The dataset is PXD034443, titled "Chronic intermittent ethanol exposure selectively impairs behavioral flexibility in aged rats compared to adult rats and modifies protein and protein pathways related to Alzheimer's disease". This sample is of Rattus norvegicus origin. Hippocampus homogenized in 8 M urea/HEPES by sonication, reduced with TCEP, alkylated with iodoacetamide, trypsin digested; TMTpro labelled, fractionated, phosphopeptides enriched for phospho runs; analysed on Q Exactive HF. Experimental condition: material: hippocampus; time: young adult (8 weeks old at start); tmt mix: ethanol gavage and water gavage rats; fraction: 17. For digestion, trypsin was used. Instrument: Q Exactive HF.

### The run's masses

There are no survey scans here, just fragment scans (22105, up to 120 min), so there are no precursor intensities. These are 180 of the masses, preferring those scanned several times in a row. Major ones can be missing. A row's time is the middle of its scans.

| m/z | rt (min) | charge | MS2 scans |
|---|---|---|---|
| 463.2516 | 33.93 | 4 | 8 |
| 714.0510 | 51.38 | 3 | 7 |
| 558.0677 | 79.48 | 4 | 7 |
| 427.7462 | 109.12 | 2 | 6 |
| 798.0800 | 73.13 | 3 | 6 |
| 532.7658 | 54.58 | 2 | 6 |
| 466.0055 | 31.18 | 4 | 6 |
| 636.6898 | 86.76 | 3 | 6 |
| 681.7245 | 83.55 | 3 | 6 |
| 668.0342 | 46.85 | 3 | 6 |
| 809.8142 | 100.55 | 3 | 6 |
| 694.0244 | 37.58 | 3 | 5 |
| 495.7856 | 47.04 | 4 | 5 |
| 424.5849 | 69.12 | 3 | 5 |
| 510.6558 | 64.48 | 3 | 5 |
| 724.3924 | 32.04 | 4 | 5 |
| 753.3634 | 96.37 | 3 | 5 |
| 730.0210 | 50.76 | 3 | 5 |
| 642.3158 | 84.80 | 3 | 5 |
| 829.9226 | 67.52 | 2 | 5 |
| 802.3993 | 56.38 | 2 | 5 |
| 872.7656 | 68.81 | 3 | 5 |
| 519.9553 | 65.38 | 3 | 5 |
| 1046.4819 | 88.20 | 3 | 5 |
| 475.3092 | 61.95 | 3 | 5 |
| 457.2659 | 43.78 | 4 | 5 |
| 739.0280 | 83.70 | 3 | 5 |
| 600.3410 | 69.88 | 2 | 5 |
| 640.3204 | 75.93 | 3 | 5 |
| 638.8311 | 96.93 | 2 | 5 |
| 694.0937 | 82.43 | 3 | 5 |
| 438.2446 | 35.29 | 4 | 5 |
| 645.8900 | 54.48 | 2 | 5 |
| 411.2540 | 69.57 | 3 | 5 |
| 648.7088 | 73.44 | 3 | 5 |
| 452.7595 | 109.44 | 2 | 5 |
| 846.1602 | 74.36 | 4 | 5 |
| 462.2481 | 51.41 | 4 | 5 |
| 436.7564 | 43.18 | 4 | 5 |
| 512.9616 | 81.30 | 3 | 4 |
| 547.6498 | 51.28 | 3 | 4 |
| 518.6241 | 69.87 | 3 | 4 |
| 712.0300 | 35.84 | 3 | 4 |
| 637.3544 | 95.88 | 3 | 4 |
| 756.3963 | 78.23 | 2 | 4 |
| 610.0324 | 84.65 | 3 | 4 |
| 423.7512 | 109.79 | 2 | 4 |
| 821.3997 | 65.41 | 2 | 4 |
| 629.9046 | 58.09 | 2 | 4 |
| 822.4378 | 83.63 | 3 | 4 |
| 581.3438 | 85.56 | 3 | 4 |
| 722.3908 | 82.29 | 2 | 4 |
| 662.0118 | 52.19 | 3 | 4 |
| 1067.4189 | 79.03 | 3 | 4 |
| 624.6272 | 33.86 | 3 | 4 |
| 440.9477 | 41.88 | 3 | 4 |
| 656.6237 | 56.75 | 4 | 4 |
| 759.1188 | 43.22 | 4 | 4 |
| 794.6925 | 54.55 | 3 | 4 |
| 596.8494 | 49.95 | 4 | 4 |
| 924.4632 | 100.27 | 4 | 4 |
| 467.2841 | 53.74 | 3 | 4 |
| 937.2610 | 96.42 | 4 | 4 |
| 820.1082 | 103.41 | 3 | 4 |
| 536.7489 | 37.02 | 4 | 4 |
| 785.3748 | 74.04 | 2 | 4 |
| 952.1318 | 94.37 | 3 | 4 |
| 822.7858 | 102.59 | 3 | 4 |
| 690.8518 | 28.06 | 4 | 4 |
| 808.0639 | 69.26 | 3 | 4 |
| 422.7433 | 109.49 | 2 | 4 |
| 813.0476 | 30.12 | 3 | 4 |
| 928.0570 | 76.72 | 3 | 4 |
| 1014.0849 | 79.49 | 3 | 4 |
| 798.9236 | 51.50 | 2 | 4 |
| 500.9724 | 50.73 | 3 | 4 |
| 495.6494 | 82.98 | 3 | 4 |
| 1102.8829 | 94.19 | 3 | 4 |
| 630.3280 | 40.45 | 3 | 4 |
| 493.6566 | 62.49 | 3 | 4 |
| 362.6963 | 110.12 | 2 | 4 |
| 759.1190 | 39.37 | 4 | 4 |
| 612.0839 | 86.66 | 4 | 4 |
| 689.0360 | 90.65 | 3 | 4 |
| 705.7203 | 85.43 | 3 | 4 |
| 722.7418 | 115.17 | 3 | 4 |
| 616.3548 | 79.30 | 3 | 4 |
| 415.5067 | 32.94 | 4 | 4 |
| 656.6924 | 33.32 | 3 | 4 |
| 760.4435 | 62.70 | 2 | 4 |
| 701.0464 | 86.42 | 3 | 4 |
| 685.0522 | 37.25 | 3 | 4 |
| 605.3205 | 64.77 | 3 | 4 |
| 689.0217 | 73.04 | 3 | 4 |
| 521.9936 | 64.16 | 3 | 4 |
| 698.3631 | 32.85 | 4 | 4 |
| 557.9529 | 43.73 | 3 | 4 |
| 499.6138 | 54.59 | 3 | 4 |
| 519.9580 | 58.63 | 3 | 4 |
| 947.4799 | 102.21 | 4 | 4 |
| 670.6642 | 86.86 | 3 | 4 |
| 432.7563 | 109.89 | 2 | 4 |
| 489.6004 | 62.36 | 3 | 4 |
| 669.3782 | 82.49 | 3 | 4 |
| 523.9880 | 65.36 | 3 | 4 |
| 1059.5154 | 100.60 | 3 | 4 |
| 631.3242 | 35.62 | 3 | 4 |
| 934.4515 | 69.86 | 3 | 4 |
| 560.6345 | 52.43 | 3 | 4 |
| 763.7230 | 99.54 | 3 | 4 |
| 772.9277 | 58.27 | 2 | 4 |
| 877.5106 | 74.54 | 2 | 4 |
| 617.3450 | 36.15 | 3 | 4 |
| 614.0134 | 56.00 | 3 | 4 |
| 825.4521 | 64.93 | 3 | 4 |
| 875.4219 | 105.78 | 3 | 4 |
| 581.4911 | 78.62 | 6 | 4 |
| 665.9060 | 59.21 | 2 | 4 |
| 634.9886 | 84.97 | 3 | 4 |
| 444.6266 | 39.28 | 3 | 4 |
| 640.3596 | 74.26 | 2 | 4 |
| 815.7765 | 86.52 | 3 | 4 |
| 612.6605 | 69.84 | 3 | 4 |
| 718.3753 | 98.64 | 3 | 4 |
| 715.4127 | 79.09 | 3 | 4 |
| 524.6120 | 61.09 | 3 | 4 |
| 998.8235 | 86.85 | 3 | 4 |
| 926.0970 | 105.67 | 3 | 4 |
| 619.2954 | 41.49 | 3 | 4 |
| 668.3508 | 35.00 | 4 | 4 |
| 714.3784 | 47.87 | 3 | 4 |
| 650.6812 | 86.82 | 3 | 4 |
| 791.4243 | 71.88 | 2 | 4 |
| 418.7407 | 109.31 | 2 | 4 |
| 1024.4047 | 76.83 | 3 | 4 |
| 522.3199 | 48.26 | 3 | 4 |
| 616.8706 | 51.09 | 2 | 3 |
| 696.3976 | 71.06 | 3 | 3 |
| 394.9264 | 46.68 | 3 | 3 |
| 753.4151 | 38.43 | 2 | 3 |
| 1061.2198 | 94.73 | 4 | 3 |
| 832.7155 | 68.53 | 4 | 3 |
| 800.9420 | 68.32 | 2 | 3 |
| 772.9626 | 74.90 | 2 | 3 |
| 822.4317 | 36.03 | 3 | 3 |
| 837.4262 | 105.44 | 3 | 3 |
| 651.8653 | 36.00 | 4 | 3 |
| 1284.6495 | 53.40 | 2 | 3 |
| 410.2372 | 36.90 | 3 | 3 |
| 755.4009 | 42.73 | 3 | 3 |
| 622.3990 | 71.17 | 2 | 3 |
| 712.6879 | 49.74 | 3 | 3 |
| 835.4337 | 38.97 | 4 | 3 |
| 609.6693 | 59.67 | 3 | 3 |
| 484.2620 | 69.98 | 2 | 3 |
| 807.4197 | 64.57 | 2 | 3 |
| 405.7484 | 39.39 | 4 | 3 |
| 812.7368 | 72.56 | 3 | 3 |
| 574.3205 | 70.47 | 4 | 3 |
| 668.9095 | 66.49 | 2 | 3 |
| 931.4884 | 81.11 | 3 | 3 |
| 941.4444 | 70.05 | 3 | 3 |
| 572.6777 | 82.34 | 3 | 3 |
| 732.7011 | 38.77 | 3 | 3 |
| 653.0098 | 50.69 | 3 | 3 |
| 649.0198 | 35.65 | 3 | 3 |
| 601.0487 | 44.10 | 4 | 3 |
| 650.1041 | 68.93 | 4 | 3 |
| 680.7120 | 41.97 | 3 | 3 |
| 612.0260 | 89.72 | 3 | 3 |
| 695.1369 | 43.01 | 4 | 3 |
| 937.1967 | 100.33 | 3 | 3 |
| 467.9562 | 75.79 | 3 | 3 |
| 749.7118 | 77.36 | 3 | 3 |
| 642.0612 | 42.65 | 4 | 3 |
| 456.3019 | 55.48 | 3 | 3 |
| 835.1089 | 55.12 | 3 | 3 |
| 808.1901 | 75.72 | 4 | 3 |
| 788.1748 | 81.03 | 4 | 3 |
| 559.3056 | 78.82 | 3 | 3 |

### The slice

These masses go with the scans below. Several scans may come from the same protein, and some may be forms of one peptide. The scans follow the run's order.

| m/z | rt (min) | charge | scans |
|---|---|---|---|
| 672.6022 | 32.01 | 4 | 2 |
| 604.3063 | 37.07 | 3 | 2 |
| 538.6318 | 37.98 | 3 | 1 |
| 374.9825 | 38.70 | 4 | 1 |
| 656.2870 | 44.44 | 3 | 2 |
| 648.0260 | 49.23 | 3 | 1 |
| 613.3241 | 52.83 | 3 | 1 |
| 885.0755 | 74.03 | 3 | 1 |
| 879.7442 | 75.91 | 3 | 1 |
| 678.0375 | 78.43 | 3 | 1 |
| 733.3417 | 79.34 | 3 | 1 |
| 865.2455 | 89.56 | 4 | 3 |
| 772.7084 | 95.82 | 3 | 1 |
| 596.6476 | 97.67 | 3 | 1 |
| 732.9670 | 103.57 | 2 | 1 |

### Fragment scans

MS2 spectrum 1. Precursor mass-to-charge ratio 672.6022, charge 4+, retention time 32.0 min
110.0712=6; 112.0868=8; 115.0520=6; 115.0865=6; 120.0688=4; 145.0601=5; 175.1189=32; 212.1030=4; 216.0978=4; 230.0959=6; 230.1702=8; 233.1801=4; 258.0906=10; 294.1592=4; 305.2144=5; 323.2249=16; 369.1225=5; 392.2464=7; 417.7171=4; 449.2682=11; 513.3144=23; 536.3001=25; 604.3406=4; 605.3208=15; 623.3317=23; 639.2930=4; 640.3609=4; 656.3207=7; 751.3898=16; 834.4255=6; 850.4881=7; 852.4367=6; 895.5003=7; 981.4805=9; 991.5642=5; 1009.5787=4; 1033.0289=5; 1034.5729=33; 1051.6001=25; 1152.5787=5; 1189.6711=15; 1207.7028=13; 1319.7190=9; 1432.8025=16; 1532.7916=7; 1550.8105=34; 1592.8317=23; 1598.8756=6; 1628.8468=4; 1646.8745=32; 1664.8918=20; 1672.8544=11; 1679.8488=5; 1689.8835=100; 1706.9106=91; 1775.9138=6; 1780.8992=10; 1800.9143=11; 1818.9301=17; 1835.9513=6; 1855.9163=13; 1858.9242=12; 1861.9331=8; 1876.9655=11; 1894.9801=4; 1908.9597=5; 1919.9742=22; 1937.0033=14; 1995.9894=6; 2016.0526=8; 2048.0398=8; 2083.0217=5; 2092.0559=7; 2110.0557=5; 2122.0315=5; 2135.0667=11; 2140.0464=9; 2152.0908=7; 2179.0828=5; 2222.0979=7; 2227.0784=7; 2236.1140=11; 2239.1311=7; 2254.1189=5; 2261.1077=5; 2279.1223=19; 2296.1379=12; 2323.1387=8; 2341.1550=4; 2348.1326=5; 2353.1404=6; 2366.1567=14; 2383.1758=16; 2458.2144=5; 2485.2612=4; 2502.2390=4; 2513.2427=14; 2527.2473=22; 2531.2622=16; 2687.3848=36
Peak labels: 175.1189 -> y1; 513.3144 -> y4; 1051.6001 -> y9; 1207.7028 -> y10; 1706.9106 -> y14; 1835.9513 -> y15; 1937.0033 -> y16; 1033.0289 -> y17^2; 2152.0908 -> y18; 2239.1311 -> y19; 2296.1379 -> y20; 392.2464 -> b1; 449.2682 -> b2; 536.3001 -> b3; 623.3317 -> b4; 751.3898 -> b5; 852.4367 -> b6; 981.4805 -> b7; 850.4881 -> y7-NH3; 1034.5729 -> y9-NH3; 1319.7190 -> y11-NH3; 1432.8025 -> y12-NH3; 1592.8317 -> y13-NH3; 1689.8835 -> y14-NH3; 1818.9301 -> y15-NH3; 1919.9742 -> y16-NH3; 2048.0398 -> y17-NH3; 2135.0667 -> y18-NH3; 2222.0979 -> y19-NH3; 2279.1223 -> y20-NH3; 605.3208 -> b4-H2O; 834.4255 -> b6-H2O; 2254.1189 -> b18-H2O; 2687.3848 -> parent; 145.0601 -> int. GS; 216.0978 -> int. SQ; 230.0959 -> int. PC(cam)-CO; 258.0906 -> int. PC(cam); 656.3207 -> int. PC(cam)LER; 112.0868 -> imm R-NH3; 305.2144 -> intact tag
Possible identities:
1) (tmtpro)-SGSSQTEPC(cam)LERPSPTRPLQR (near certain)
Source protein: DENN domain containing 4B (Dennd4b, F1LTT7)

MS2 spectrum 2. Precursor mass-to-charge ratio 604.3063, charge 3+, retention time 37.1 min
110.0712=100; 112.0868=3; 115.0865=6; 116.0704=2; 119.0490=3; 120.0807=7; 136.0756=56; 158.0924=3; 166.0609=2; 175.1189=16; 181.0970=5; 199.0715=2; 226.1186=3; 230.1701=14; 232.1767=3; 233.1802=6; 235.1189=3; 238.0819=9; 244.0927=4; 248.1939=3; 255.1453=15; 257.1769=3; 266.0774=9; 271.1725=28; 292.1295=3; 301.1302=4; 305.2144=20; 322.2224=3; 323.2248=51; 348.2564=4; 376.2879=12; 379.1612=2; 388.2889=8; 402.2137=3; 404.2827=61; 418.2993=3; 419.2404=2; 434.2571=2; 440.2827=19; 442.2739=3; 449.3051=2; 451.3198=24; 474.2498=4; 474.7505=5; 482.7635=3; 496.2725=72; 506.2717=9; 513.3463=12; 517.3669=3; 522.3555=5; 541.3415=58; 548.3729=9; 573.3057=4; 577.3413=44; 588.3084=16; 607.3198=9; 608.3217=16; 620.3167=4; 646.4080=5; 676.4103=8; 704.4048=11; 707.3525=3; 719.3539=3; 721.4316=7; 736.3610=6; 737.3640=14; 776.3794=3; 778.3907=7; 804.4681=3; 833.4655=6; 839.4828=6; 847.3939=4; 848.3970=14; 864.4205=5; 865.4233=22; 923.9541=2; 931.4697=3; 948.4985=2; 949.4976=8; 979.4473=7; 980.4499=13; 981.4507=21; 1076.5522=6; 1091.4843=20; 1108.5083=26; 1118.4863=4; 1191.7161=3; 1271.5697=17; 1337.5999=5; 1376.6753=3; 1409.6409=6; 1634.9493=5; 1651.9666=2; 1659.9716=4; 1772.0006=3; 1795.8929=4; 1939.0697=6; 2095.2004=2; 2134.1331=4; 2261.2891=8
Peak labels: 175.1189 -> y1; 419.2404 -> y3; 506.2717 -> y4; 607.3198 -> y5; 736.3610 -> y6; 864.4205 -> y7; 979.4473 -> y8; 404.2827 -> b1; 541.3415 -> b2; 271.1725 -> b2^2; 704.4048 -> b3; 474.2498 -> b5^2; 158.0924 -> y1-NH3; 255.1453 -> y2-NH3; 402.2137 -> y3-NH3; 847.3939 -> y7-NH3; 376.2879 -> a1; 513.3463 -> a2; 676.4103 -> a3; 110.0712 -> imm H; 112.0868 -> imm R-NH3; 120.0807 -> imm F; 136.0756 -> imm Y; 305.2144 -> intact tag
Possible identities:
1) (tmtpro)-VHYQDQETSFPR (near certain)
Source protein: Diacylglycerol kinase iota (Dgki, F1MAB7)

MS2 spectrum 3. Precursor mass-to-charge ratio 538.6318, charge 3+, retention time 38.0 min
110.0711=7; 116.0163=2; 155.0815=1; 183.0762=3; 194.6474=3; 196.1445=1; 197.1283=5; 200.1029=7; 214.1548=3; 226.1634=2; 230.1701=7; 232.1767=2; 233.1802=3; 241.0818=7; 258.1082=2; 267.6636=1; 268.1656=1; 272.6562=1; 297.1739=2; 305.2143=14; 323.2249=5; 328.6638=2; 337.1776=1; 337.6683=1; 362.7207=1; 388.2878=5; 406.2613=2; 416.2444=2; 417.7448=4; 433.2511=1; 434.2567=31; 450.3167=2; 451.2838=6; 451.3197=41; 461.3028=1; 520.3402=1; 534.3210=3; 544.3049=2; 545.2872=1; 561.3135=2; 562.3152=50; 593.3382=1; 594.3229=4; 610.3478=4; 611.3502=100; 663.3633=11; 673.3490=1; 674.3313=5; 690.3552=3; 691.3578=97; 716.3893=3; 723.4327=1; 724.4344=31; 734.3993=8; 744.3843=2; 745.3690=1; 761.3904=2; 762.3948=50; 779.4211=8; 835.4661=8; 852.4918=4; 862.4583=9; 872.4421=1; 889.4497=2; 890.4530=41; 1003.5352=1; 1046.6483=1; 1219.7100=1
Peak labels: 451.3197 -> y1; 226.1634 -> y1^2; 611.3502 -> y2; 724.4344 -> y3; 362.7207 -> y3^2; 852.4918 -> y4; 434.2567 -> b1; 562.3152 -> b2; 691.3578 -> b3; 762.3948 -> b4; 890.4530 -> b5; 1003.5352 -> b6; 593.3382 -> y2-H2O; 594.3229 -> y2-NH3; 835.4661 -> y4-NH3; 544.3049 -> b2-H2O; 545.2872 -> b2-NH3; 673.3490 -> b3-H2O; 674.3313 -> b3-NH3; 744.3843 -> b4-H2O; 745.3690 -> b4-NH3; 872.4421 -> b5-H2O; 406.2613 -> a1; 534.3210 -> a2; 663.3633 -> a3; 734.3993 -> a4; 862.4583 -> a5; 200.1029 -> int. AQ; 258.1082 -> int. QE; 305.2143 -> intact tag
Possible identities:
1) (tmtpro)-EQEAQIC(cam)K(tmtpro) (near certain)
Source protein: Gap junction protein (Gjc3, F1LPT0)

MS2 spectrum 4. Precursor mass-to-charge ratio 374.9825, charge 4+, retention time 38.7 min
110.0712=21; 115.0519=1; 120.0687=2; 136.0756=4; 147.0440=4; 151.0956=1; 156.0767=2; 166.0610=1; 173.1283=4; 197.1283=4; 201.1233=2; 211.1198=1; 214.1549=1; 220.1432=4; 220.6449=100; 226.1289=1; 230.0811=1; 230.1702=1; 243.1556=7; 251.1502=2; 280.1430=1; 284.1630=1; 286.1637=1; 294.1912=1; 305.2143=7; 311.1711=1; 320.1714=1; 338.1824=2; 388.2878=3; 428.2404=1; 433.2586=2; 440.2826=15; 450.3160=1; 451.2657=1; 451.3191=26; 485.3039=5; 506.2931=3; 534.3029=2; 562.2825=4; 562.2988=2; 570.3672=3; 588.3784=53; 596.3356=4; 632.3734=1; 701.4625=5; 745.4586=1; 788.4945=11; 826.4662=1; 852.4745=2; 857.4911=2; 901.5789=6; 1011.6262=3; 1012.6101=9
Peak labels: 451.3191 -> y1; 588.3784 -> y2; 701.4625 -> y3; 788.4945 -> y4; 901.5789 -> y5; 596.3356 -> b2; 570.3672 -> y2-H2O; 1011.6262 -> y6-H2O; 1012.6101 -> y6-NH3; 440.2826 -> a1; 173.1283 -> int. LS-CO; 201.1233 -> int. LS; 251.1502 -> int. IH; 320.1714 -> int. SIH-H2O; 338.1824 -> int. SIH; 451.2657 -> int. LSIH; 110.0712 -> imm H; 136.0756 -> imm Y; 305.2143 -> intact tag
Possible identities:
1) (tmtpro)-YQLSIHK(tmtpro) (near certain)
Source protein: Sodium/potassium-transporting ATPase subunit alpha-1 (Atp1a1, P06685)

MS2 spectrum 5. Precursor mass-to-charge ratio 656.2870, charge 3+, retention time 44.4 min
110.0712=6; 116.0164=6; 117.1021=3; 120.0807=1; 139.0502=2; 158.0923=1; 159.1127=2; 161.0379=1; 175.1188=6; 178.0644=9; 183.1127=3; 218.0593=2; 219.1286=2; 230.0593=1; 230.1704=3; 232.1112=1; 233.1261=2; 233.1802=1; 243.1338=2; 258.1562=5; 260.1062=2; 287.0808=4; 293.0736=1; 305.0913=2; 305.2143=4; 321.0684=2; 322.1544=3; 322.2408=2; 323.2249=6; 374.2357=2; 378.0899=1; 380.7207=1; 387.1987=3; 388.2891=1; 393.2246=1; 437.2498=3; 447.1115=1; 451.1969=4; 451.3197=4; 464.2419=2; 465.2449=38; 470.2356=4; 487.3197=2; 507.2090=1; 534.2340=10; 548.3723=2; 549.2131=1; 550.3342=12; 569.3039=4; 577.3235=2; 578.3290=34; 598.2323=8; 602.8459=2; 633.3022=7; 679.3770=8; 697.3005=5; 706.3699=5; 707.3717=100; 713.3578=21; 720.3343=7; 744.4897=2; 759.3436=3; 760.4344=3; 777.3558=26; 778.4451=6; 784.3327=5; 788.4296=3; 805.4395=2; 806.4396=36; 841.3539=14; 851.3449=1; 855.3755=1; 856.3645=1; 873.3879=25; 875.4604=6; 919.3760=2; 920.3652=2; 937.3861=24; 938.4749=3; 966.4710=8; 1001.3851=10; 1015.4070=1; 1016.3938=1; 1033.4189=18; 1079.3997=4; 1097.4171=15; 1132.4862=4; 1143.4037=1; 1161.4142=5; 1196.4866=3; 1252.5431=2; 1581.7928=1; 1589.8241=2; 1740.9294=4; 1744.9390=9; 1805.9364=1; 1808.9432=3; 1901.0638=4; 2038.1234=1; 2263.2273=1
Peak labels: 175.1188 -> y1; 322.1544 -> y2; 451.1969 -> y3; 598.2323 -> y4; 697.3005 -> y5; 784.3327 -> y6; 841.3539 -> y7; 1001.3851 -> y8; 1161.4142 -> y9; 465.2449 -> b1; 578.3290 -> b2; 707.3717 -> b3; 806.4396 -> b4; 966.4710 -> b5; 158.0923 -> y1-NH3; 258.1562 -> y2-CH4SO; 387.1987 -> y3-CH4SO; 534.2340 -> y4-CH4SO; 633.3022 -> y5-CH4SO; 720.3343 -> y6-CH4SO; 777.3558 -> y7-CH4SO; 937.3861 -> y8-CH4SO; 1097.4171 -> y9-CH4SO; 1143.4037 -> y9-H2O; 1196.4866 -> y10-CH4SO; 788.4296 -> b4-H2O; 1252.5431 -> b8-H2O; 437.2498 -> a1; 550.3342 -> a2; 679.3770 -> a3; 778.4451 -> a4; 938.4749 -> a5; 218.0593 -> int. C(cam)G; 232.1112 -> int. VC(cam)-CO; 243.1338 -> int. IE; 260.1062 -> int. VC(cam); 287.0808 -> int. C(cam)GS-H2O; 293.0736 -> int. C(cam)C(cam)-CO; 305.0913 -> int. C(cam)GS; 321.0684 -> int. C(cam)C(cam); 378.0899 -> int. C(cam)C(cam)G; 305.2143 -> intact tag
Possible identities:
1) (tmtpro)-C(cam)IEVC(cam)C(cam)GSVM(ox)EM(ox)R (near certain)
Source protein: Sodium/potassium-transporting ATPase subunit alpha-1 (Atp1a1, P06685)

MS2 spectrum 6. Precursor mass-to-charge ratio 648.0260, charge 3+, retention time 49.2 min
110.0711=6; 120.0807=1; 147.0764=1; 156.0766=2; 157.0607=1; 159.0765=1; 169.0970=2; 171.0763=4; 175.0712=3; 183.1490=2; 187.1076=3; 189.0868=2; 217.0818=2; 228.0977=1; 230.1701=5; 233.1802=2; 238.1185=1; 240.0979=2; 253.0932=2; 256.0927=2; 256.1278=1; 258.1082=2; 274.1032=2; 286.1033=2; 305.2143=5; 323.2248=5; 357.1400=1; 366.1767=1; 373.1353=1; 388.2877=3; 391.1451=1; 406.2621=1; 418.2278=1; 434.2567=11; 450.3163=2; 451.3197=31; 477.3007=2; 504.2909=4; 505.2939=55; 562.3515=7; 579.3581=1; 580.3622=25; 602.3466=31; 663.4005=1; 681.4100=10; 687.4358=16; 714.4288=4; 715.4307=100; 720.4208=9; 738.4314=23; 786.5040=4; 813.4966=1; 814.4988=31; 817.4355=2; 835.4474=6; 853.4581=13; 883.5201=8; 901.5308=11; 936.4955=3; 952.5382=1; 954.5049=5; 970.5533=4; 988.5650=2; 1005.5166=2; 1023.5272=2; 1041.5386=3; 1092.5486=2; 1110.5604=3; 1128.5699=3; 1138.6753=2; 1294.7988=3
Peak labels: 451.3197 -> y1; 580.3622 -> y2; 681.4100 -> y3; 738.4314 -> y4; 853.4581 -> y5; 954.5049 -> y6; 1041.5386 -> y7; 1128.5699 -> y8; 434.2567 -> b1; 505.2939 -> b2; 602.3466 -> b3; 715.4307 -> b4; 814.4988 -> b5; 901.5308 -> b6; 988.5650 -> b7; 562.3515 -> y2-H2O; 663.4005 -> y3-H2O; 720.4208 -> y4-H2O; 835.4474 -> y5-H2O; 418.2278 -> y5-H2O^2; 936.4955 -> y6-H2O; 1023.5272 -> y7-H2O; 1110.5604 -> y8-H2O; 883.5201 -> b6-H2O; 970.5533 -> b7-H2O; 406.2621 -> a1; 477.3007 -> a2; 687.4358 -> a4; 786.5040 -> a5; 147.0764 -> int. SS-CO; 157.0607 -> int. SS-H2O; 159.0765 -> int. GT; 169.0970 -> int. AP; 171.0763 -> int. ST-H2O; 175.0712 -> int. SS; 187.1076 -> int. VS; 189.0868 -> int. ST; 217.0818 -> int. TD; 256.0927 -> int. TDG-H2O; 274.1032 -> int. TDG; 391.1451 -> int. SSTD; 305.2143 -> intact tag
Possible identities:
1) (tmtpro)-EAPIVSSTDGTEK(tmtpro) (near certain)
Source protein: Solute carrier family 25 member 33 (Slc25a33, B2RZ89)

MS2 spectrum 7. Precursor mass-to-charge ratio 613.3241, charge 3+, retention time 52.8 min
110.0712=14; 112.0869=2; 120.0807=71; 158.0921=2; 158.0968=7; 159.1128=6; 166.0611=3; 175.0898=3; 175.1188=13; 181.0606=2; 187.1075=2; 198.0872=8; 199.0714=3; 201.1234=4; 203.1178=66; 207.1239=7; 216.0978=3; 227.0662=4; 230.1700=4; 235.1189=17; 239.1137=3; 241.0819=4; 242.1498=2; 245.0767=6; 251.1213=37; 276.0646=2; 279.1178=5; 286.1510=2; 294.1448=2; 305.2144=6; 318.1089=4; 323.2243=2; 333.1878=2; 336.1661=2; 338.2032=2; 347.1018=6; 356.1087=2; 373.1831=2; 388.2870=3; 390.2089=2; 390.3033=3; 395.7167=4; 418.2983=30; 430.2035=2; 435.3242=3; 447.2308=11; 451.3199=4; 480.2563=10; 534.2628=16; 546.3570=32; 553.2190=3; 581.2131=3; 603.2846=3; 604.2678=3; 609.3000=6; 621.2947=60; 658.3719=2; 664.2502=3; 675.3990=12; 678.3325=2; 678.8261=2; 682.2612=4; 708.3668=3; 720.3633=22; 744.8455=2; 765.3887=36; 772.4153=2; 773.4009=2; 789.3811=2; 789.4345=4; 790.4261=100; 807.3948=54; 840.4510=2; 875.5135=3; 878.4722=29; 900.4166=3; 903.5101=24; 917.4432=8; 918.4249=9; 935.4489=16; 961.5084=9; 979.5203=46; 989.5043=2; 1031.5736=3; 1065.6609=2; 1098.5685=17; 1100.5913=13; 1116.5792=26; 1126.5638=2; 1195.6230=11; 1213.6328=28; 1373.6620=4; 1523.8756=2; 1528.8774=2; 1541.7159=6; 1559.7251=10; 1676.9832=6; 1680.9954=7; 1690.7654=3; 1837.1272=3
Peak labels: 175.1188 -> y1; 390.2089 -> y3; 447.2308 -> y4; 534.2628 -> y5; 621.2947 -> y6; 720.3633 -> y7; 807.3948 -> y8; 935.4489 -> y9; 418.2983 -> b1; 546.3570 -> b2; 675.3990 -> b3; 790.4261 -> b4; 903.5101 -> b5; 1031.5736 -> b6; 158.0921 -> y1-NH3; 286.1510 -> y2-NH3; 373.1831 -> y3-NH3; 430.2035 -> y4-NH3; 603.2846 -> y6-H2O; 604.2678 -> y6-NH3; 789.3811 -> y8-H2O; 917.4432 -> y9-H2O; 918.4249 -> y9-NH3; 658.3719 -> b3-NH3; 772.4153 -> b4-H2O; 773.4009 -> b4-NH3; 1100.5913 -> b7-H2O; 390.3033 -> a1; 875.5135 -> a5; 159.1128 -> int. SV-CO; 187.1075 -> int. SV; 198.0872 -> int. QS-H2O; 216.0978 -> int. QS; 227.0662 -> int. ED-H2O; 242.1498 -> int. LQ; 245.0767 -> int. ED; 112.0869 -> imm R-NH3; 305.2144 -> intact tag
Possible identities:
1) (tmtpro)-LQEDLQSVSSGSQR (near certain)
Source protein: Diacylglycerol kinase iota (Dgki, F1MAB7)

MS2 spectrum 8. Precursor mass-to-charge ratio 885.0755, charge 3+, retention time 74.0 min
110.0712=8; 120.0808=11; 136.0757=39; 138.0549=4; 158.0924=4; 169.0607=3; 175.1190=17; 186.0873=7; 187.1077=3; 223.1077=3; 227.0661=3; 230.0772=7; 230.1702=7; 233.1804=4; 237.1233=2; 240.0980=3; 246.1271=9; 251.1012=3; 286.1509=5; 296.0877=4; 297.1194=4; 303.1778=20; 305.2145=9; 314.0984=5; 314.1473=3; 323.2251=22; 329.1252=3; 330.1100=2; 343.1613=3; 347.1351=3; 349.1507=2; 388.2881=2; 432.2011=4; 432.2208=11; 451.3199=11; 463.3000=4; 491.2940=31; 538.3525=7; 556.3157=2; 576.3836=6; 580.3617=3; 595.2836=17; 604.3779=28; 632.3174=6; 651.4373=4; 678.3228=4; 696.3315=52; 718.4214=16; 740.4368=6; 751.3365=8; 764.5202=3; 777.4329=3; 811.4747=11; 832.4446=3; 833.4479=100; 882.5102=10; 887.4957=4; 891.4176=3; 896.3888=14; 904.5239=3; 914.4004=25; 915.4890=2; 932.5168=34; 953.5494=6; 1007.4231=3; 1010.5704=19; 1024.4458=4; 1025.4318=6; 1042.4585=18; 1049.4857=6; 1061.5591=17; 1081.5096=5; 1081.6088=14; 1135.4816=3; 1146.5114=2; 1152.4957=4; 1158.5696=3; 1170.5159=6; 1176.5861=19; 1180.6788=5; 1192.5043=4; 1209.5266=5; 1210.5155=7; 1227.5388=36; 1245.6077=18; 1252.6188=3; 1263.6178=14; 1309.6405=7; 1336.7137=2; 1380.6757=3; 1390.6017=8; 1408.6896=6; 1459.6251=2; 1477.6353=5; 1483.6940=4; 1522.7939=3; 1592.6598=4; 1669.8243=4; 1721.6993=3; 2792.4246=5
Peak labels: 175.1190 -> y1; 303.1778 -> y2; 432.2208 -> y3; 595.2836 -> y4; 696.3315 -> y5; 914.4004 -> y6; 1042.4585 -> y7; 1170.5159 -> y8; 1227.5388 -> y9; 1390.6017 -> y10; 1477.6353 -> y11; 1592.6598 -> y12; 1721.6993 -> y13; 1025.4318 -> y16^2; 491.2940 -> b1; 604.3779 -> b2; 718.4214 -> b3; 833.4479 -> b4; 932.5168 -> b5; 1061.5591 -> b6; 1176.5861 -> b7; 1263.6178 -> b8; 1483.6940 -> b10; 158.0924 -> y1-NH3; 286.1509 -> y2-NH3; 678.3228 -> y5-H2O; 896.3888 -> y6-H2O; 1024.4458 -> y7-H2O; 1209.5266 -> y9-H2O; 1210.5155 -> y9-NH3; 1459.6251 -> y11-H2O; 915.4890 -> b5-NH3; 1158.5696 -> b7-H2O; 1245.6077 -> b8-H2O; 463.3000 -> a1; 576.3836 -> a2; 904.5239 -> a5; 186.0873 -> int. GQ; 223.1077 -> int. SY-CO; 230.0772 -> int. ND; 251.1012 -> int. SY; 314.1473 -> int. GQQ; 343.1613 -> int. IND; 347.1351 -> int. QW(diox); 349.1507 -> int. YGQ; 136.0757 -> imm Y; 305.2145 -> intact tag
Possible identities:
1) (tmtpro)-WINDVEDSYGQQW(diox)TYEQR (very likely)
Source protein: Sodium/potassium-transporting ATPase subunit alpha-1 (Atp1a1, P06685)

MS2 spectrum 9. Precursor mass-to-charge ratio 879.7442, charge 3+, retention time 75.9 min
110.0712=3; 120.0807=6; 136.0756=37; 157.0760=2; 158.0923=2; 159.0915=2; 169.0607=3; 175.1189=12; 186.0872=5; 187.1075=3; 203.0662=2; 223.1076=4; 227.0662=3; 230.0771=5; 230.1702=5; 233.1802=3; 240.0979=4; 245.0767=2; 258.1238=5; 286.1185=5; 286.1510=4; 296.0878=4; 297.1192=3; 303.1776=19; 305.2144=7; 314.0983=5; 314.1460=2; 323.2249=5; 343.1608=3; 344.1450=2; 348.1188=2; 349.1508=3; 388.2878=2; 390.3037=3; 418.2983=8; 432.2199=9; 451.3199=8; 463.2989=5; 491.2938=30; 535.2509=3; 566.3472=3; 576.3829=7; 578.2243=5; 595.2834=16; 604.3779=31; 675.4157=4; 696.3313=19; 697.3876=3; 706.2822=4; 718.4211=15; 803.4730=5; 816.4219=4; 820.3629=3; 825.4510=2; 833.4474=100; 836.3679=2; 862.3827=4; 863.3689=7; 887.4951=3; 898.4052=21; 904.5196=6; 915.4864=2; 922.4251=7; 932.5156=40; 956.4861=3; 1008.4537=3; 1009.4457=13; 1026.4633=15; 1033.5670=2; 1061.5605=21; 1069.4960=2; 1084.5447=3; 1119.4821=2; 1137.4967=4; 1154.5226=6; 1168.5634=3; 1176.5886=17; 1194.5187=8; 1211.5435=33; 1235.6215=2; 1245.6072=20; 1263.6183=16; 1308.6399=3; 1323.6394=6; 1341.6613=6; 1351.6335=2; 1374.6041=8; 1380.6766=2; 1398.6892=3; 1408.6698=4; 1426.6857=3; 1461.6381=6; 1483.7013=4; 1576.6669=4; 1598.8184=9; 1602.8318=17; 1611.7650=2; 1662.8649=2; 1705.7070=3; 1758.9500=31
Against scan 8, the neutral mass is about 15.99 Da lighter. The peaks in common include scan 8's b7, b8, b10, y1, y2, y3, y4 and y5. Shifted by that mass: scan 8's y6 to 898.4052, y7 to 1026.4633, y8 to 1154.5226, y9 to 1211.5435, y10 to 1374.6041.
Peak labels: 175.1189 -> y1; 303.1776 -> y2; 432.2199 -> y3; 595.2834 -> y4; 696.3313 -> y5; 898.4052 -> y6; 1026.4633 -> y7; 1154.5226 -> y8; 1211.5435 -> y9; 1374.6041 -> y10; 1461.6381 -> y11; 1576.6669 -> y12; 1705.7070 -> y13; 491.2938 -> b1; 604.3779 -> b2; 718.4211 -> b3; 833.4474 -> b4; 932.5156 -> b5; 1061.5605 -> b6; 1176.5886 -> b7; 1263.6183 -> b8; 1426.6857 -> b9; 1483.7013 -> b10; 1611.7650 -> b11; 158.0923 -> y1-NH3; 286.1510 -> y2-NH3; 1008.4537 -> y7-H2O; 1009.4457 -> y7-NH3; 1137.4967 -> y8-NH3; 1194.5187 -> y9-NH3; 816.4219 -> b4-NH3; 915.4864 -> b5-NH3; 1245.6072 -> b8-H2O; 1408.6698 -> b9-H2O; 463.2989 -> a1; 576.3829 -> a2; 904.5196 -> a5; 1033.5670 -> a6; 1235.6215 -> a8; 1398.6892 -> a9; 186.0872 -> int. GQ; 203.0662 -> int. DS; 227.0662 -> int. ED-H2O; 230.0771 -> int. ND; 245.0767 -> int. ED; 314.1460 -> int. GQQ; 343.1608 -> int. IND; 344.1450 -> int. DVE; 349.1508 -> int. YGQ; 136.0756 -> imm Y; 159.0915 -> imm W; 305.2144 -> intact tag
Possible identities:
1) (tmtpro)-WINDVEDSYGQQW(ox)TYEQR (very likely)
Source protein: Sodium/potassium-transporting ATPase subunit alpha-1 (Atp1a1, P06685)

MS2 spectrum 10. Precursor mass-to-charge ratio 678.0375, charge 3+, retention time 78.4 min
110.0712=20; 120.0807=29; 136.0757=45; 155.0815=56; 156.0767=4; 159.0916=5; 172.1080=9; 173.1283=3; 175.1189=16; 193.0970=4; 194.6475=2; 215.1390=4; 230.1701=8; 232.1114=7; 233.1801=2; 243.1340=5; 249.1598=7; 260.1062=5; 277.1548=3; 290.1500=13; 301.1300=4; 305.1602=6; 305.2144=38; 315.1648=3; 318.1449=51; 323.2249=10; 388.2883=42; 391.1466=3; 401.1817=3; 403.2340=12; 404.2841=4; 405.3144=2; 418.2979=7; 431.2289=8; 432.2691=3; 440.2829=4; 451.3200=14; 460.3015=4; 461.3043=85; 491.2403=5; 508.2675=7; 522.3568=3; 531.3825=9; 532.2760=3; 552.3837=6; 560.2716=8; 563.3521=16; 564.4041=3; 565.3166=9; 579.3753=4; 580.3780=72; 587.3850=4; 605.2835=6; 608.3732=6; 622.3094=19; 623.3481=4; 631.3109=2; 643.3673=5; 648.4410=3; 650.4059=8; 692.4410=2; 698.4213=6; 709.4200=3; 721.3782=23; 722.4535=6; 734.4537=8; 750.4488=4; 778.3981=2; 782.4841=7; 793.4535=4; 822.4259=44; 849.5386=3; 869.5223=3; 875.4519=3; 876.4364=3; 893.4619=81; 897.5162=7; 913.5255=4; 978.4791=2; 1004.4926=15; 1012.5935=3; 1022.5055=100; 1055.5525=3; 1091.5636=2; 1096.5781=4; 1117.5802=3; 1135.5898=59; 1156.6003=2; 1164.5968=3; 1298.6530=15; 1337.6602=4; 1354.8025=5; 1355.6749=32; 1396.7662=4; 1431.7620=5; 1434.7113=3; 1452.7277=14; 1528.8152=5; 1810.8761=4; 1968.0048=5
Peak labels: 175.1189 -> y1; 508.2675 -> y3; 622.3094 -> y4; 721.3782 -> y5; 822.4259 -> y6; 893.4619 -> y7; 1022.5055 -> y8; 1135.5898 -> y9; 1298.6530 -> y10; 1355.6749 -> y11; 1452.7277 -> y12; 580.3780 -> b2; 734.4537 -> b4; 897.5162 -> b5; 305.1602 -> y2-NH3; 491.2403 -> y3-NH3; 605.2835 -> y4-NH3; 875.4519 -> y7-H2O; 876.4364 -> y7-NH3; 1004.4926 -> y8-H2O; 1117.5802 -> y9-H2O; 1337.6602 -> y11-H2O; 1434.7113 -> y12-H2O; 563.3521 -> b2-NH3; 552.3837 -> a2; 869.5223 -> a5; 155.0815 -> int. PG; 215.1390 -> int. LE-CO; 243.1340 -> int. LE; 249.1598 -> int. YL-CO; 277.1548 -> int. YL; 301.1300 -> int. NW; 315.1648 -> int. TVN; 318.1449 -> int. PGY; 431.2289 -> int. PGYL; 560.2716 -> int. PGYLE; 587.3850 -> int. K(tmtpro)PG; 631.3109 -> int. PGYLEA; 750.4488 -> int. K(tmtpro)PGY; 120.0807 -> imm F; 136.0757 -> imm Y; 159.0916 -> imm W; 305.2144 -> intact tag
Possible identities:
1) FK(tmtpro)PGYLEATVNWFR (near certain)
Source protein: inorganic diphosphatase (Ppa2, D4A830)

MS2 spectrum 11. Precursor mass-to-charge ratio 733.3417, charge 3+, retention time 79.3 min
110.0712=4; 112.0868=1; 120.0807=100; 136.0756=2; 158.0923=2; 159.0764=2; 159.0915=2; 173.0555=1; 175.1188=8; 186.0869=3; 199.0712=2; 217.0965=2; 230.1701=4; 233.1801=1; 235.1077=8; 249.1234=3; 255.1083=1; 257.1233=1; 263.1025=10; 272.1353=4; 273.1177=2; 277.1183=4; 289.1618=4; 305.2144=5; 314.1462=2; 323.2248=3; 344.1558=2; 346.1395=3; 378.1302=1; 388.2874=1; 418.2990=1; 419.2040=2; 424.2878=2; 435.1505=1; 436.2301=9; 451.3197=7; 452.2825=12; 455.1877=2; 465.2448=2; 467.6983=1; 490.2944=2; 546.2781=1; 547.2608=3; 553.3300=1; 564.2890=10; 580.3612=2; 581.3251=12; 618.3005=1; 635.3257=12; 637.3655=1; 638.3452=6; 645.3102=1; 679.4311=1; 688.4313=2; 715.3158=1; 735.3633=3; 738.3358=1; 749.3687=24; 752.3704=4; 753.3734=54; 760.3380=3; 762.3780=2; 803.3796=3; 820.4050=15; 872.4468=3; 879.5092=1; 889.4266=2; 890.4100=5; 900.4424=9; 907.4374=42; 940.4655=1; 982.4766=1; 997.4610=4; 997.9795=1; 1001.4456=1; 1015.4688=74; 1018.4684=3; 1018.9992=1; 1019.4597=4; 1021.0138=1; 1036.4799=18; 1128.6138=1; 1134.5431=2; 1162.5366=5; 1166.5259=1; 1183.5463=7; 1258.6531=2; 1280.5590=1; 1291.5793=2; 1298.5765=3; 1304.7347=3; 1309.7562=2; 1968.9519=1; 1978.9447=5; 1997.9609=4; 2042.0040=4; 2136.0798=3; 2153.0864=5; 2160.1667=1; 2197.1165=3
Peak labels: 175.1188 -> y1; 289.1618 -> y2; 436.2301 -> y3; 564.2890 -> y4; 635.3257 -> y5; 749.3687 -> y6; 820.4050 -> y7; 907.4374 -> y8; 1036.4799 -> y9; 1183.5463 -> y10; 1298.5765 -> y11; 452.2825 -> b1; 581.3251 -> b2; 638.3452 -> b3; 753.3734 -> b4; 900.4424 -> b5; 1015.4688 -> b6; 1162.5366 -> b7; 1291.5793 -> b8; 158.0923 -> y1-NH3; 272.1353 -> y2-NH3; 419.2040 -> y3-NH3; 546.2781 -> y4-H2O; 547.2608 -> y4-NH3; 618.3005 -> y5-NH3; 803.3796 -> y7-NH3; 889.4266 -> y8-H2O; 890.4100 -> y8-NH3; 1018.4684 -> y9-H2O; 1019.4597 -> y9-NH3; 1166.5259 -> y10-NH3; 1280.5590 -> y11-H2O; 735.3633 -> b4-H2O; 997.4610 -> b6-H2O; 424.2878 -> a1; 553.3300 -> a2; 872.4468 -> a5; 1134.5431 -> a7; 159.0764 -> int. SA; 173.0555 -> int. GD; 186.0869 -> int. AN; 235.1077 -> int. DF-CO; 249.1234 -> int. FE-CO; 255.1083 -> int. SAN-H2O; 257.1233 -> int. ANA; 263.1025 -> int. DF; 273.1177 -> int. SAN; 277.1183 -> int. FE; 314.1462 -> int. NAQ; 344.1558 -> int. SANA; 378.1302 -> int. DFD; 435.1505 -> int. GDFD; 112.0868 -> imm R-NH3; 120.0807 -> imm F; 305.2144 -> intact tag
Possible identities:
1) (tmtpro)-FEGDFDFESANAQFNR (near certain)
Source protein: LSM family member 14B (Lsm14b, A0A0G2JZY0)

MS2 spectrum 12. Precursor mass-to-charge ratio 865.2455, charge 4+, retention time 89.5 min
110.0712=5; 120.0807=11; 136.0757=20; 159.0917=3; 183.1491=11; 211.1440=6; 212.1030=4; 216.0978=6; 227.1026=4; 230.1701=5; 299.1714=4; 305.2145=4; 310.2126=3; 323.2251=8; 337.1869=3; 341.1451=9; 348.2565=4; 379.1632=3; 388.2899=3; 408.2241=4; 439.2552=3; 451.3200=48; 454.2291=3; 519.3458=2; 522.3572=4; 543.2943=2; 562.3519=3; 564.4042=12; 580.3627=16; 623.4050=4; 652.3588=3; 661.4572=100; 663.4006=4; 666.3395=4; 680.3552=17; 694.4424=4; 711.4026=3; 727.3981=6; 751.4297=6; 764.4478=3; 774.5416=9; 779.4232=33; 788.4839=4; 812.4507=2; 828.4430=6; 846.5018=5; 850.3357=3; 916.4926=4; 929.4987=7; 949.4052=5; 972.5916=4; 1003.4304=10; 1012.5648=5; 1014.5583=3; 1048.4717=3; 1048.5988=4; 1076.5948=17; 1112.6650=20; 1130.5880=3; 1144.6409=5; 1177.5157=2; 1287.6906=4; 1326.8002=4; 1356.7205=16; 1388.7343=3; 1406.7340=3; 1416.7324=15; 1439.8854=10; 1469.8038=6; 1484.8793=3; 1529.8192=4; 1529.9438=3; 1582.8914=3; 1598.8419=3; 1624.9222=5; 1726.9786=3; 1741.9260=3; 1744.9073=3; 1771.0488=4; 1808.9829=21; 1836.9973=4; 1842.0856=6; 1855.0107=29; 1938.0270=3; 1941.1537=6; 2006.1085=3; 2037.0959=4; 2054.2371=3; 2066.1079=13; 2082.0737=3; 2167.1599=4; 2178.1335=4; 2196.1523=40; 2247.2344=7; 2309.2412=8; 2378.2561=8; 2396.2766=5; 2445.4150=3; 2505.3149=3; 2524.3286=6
Peak labels: no assignments
Possible identities: no reliable match

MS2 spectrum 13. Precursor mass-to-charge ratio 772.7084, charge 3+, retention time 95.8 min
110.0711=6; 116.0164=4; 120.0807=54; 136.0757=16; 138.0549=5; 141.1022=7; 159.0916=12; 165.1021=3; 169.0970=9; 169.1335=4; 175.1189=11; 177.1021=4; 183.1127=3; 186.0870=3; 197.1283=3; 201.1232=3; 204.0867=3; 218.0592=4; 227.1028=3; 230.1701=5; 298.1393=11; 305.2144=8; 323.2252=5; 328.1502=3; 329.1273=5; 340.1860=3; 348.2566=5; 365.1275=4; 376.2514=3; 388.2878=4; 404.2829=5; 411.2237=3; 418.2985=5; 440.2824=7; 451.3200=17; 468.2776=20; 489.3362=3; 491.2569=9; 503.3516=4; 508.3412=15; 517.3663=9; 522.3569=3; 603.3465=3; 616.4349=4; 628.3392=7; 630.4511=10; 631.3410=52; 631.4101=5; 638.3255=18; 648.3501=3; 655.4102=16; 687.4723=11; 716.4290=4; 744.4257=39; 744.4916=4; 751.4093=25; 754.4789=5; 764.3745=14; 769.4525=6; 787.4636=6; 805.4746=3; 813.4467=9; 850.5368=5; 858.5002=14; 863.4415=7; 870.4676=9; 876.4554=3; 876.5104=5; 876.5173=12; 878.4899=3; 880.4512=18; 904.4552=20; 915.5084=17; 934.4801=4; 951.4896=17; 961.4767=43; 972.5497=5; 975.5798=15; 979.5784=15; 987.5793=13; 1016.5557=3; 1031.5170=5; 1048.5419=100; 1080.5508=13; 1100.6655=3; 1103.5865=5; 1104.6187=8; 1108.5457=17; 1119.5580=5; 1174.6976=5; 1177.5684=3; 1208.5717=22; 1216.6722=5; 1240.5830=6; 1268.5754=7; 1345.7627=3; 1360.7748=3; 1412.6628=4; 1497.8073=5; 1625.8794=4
Peak labels: 175.1189 -> y1; 491.2569 -> y4; 638.3255 -> y5; 751.4093 -> y6; 880.4512 -> y7; 951.4896 -> y8; 1048.5419 -> y9; 1208.5717 -> y10; 1412.6628 -> y12; 468.2776 -> b1; 631.3410 -> b2; 744.4257 -> b3; 904.4552 -> b4; 961.4767 -> b5; 1108.5457 -> b6; 1268.5754 -> b7; 1031.5170 -> y9-NH3; 440.2824 -> a1; 603.3465 -> a2; 716.4290 -> a3; 876.4554 -> a4; 1080.5508 -> a6; 1240.5830 -> a7; 141.1022 -> int. PA-CO; 169.0970 -> int. PA; 218.0592 -> int. C(cam)G; 298.1393 -> int. PAE; 329.1273 -> int. C(cam)PA; 365.1275 -> int. C(cam)GF; 411.2237 -> int. PAEL; 120.0807 -> imm F; 136.0757 -> imm Y; 305.2144 -> intact tag
Possible identities:
1) (tmtpro)-YYLC(cam)GFC(cam)PAELFTNTR (near certain)
Source protein: Luc7-like protein (Luc7l3, D3ZFB2)

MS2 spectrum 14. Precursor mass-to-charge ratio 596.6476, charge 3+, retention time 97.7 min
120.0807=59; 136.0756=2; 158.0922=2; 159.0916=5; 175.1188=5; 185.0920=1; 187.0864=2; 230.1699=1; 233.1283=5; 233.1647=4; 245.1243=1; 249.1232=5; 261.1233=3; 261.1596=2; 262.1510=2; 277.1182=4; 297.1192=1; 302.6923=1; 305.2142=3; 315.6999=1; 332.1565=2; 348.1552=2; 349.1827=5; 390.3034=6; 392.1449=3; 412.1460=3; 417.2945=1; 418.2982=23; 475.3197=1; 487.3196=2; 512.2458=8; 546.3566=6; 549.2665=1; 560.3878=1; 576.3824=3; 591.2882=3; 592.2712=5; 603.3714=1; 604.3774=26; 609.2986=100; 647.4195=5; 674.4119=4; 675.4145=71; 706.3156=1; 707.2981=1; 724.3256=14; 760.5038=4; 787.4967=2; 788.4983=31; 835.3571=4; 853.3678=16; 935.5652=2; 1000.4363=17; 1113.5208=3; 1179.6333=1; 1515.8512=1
Peak labels: 175.1188 -> y1; 262.1510 -> y2; 349.1827 -> y3; 512.2458 -> y4; 609.2986 -> y5; 724.3256 -> y6; 853.3678 -> y7; 1000.4363 -> y8; 1113.5208 -> y9; 418.2982 -> b1; 604.3774 -> b2; 675.4145 -> b3; 788.4983 -> b4; 935.5652 -> b5; 1179.6333 -> b7; 158.0922 -> y1-NH3; 245.1243 -> y2-NH3; 332.1565 -> y3-NH3; 591.2882 -> y5-H2O; 592.2712 -> y5-NH3; 706.3156 -> y6-H2O; 707.2981 -> y6-NH3; 835.3571 -> y7-H2O; 390.3034 -> a1; 576.3824 -> a2; 647.4195 -> a3; 760.5038 -> a4; 233.1283 -> int. PY-CO; 233.1647 -> int. LF-CO; 249.1232 -> int. FE-CO; 261.1233 -> int. PY; 261.1596 -> int. LF; 277.1182 -> int. FE; 348.1552 -> int. PYS; 392.1449 -> int. FED; 120.0807 -> imm F; 136.0756 -> imm Y; 159.0916 -> imm W; 305.2142 -> intact tag
Possible identities:
1) (tmtpro)-IWALFEDPYSSR (near certain)
Source protein: Voltage-gated potassium channel KCNC1 (Kcnc1, P25122)

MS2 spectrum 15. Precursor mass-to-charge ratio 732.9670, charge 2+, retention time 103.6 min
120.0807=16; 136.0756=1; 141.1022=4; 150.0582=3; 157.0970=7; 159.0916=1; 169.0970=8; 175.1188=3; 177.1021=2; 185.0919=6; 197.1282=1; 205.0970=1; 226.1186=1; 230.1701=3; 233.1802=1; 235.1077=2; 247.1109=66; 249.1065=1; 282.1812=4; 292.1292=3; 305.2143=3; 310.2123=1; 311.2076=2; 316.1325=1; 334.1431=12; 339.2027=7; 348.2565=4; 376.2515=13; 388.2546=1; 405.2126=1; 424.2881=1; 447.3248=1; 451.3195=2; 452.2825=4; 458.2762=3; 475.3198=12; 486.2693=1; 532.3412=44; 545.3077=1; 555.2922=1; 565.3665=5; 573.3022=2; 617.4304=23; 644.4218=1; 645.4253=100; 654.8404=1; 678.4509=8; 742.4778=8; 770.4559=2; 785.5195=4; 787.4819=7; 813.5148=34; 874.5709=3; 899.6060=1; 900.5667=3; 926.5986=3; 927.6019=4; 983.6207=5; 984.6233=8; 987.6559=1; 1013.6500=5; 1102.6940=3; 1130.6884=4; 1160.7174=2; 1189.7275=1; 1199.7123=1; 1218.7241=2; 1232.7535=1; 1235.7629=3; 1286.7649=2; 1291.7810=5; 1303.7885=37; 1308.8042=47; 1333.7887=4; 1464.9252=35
Peak labels: 175.1188 -> y1; 787.4819 -> y7; 900.5667 -> y8; 1013.6500 -> y9; 452.2825 -> b1; 565.3665 -> b2; 678.4509 -> b3; 874.5709 -> b5; 987.6559 -> b6; 770.4559 -> y7-NH3; 424.2881 -> a1; 1464.9252 -> parent; 120.0807 -> imm F; 305.2143 -> intact tag
Possible identities:
1) (tmtpro)-FLLPVLVGFR (very likely)
Source protein: Gap junction protein (Gjc3, F1LPT0)

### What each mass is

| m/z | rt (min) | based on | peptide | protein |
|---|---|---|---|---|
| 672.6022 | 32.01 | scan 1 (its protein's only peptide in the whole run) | (tmtpro)-SGSSQTEPC(cam)LERPSPTRPLQR | Dennd4b (rests on one peptide) |
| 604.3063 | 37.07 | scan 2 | (tmtpro)-VHYQDQETSFPR | Dgki |
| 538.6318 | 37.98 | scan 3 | (tmtpro)-EQEAQIC(cam)K(tmtpro) | Gjc3 |
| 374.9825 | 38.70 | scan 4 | (tmtpro)-YQLSIHK(tmtpro) | Atp1a1 |
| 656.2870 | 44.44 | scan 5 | (tmtpro)-C(cam)IEVC(cam)C(cam)GSVM(ox)EM(ox)R | Atp1a1 |
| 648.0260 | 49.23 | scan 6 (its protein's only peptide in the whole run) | (tmtpro)-EAPIVSSTDGTEK(tmtpro) | Slc25a33 (rests on one peptide) |
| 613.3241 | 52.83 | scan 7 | (tmtpro)-LQEDLQSVSSGSQR | Dgki |
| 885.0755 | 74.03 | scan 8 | (tmtpro)-WINDVEDSYGQQW(diox)TYEQR | Atp1a1 |
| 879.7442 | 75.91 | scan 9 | (tmtpro)-WINDVEDSYGQQW(ox)TYEQR | Atp1a1 |
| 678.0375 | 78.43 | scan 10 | FK(tmtpro)PGYLEATVNWFR | Ppa2 |
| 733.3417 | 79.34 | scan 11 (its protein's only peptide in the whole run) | (tmtpro)-FEGDFDFESANAQFNR | Lsm14b (rests on one peptide) |
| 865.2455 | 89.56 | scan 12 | unassigned | - |
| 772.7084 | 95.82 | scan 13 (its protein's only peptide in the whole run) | (tmtpro)-YYLC(cam)GFC(cam)PAELFTNTR | Luc7l3 (rests on one peptide) |
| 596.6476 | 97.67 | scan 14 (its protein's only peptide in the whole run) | (tmtpro)-IWALFEDPYSSR | Kcnc1 (rests on one peptide) |
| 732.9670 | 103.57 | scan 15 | (tmtpro)-FLLPVLVGFR | Gjc3 |

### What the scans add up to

- Scans 2 and 7: 2 peptides of Diacylglycerol kinase iota (Dgki, F1MAB7). These scans cover residues 769-794 of its 1050 residues.
- Scans 3 and 15: 2 peptides of Gap junction protein (Gjc3, F1LPT0). These scans cover residues 23-32 and 111-118 of its 257 residues.
- Scans 4, 5, 8 and 9: 3 peptides of Sodium/potassium-transporting ATPase subunit alpha-1 (Atp1a1, P06685). These scans cover residues 459-471, 488-494 and 894-911 of its 1023 residues.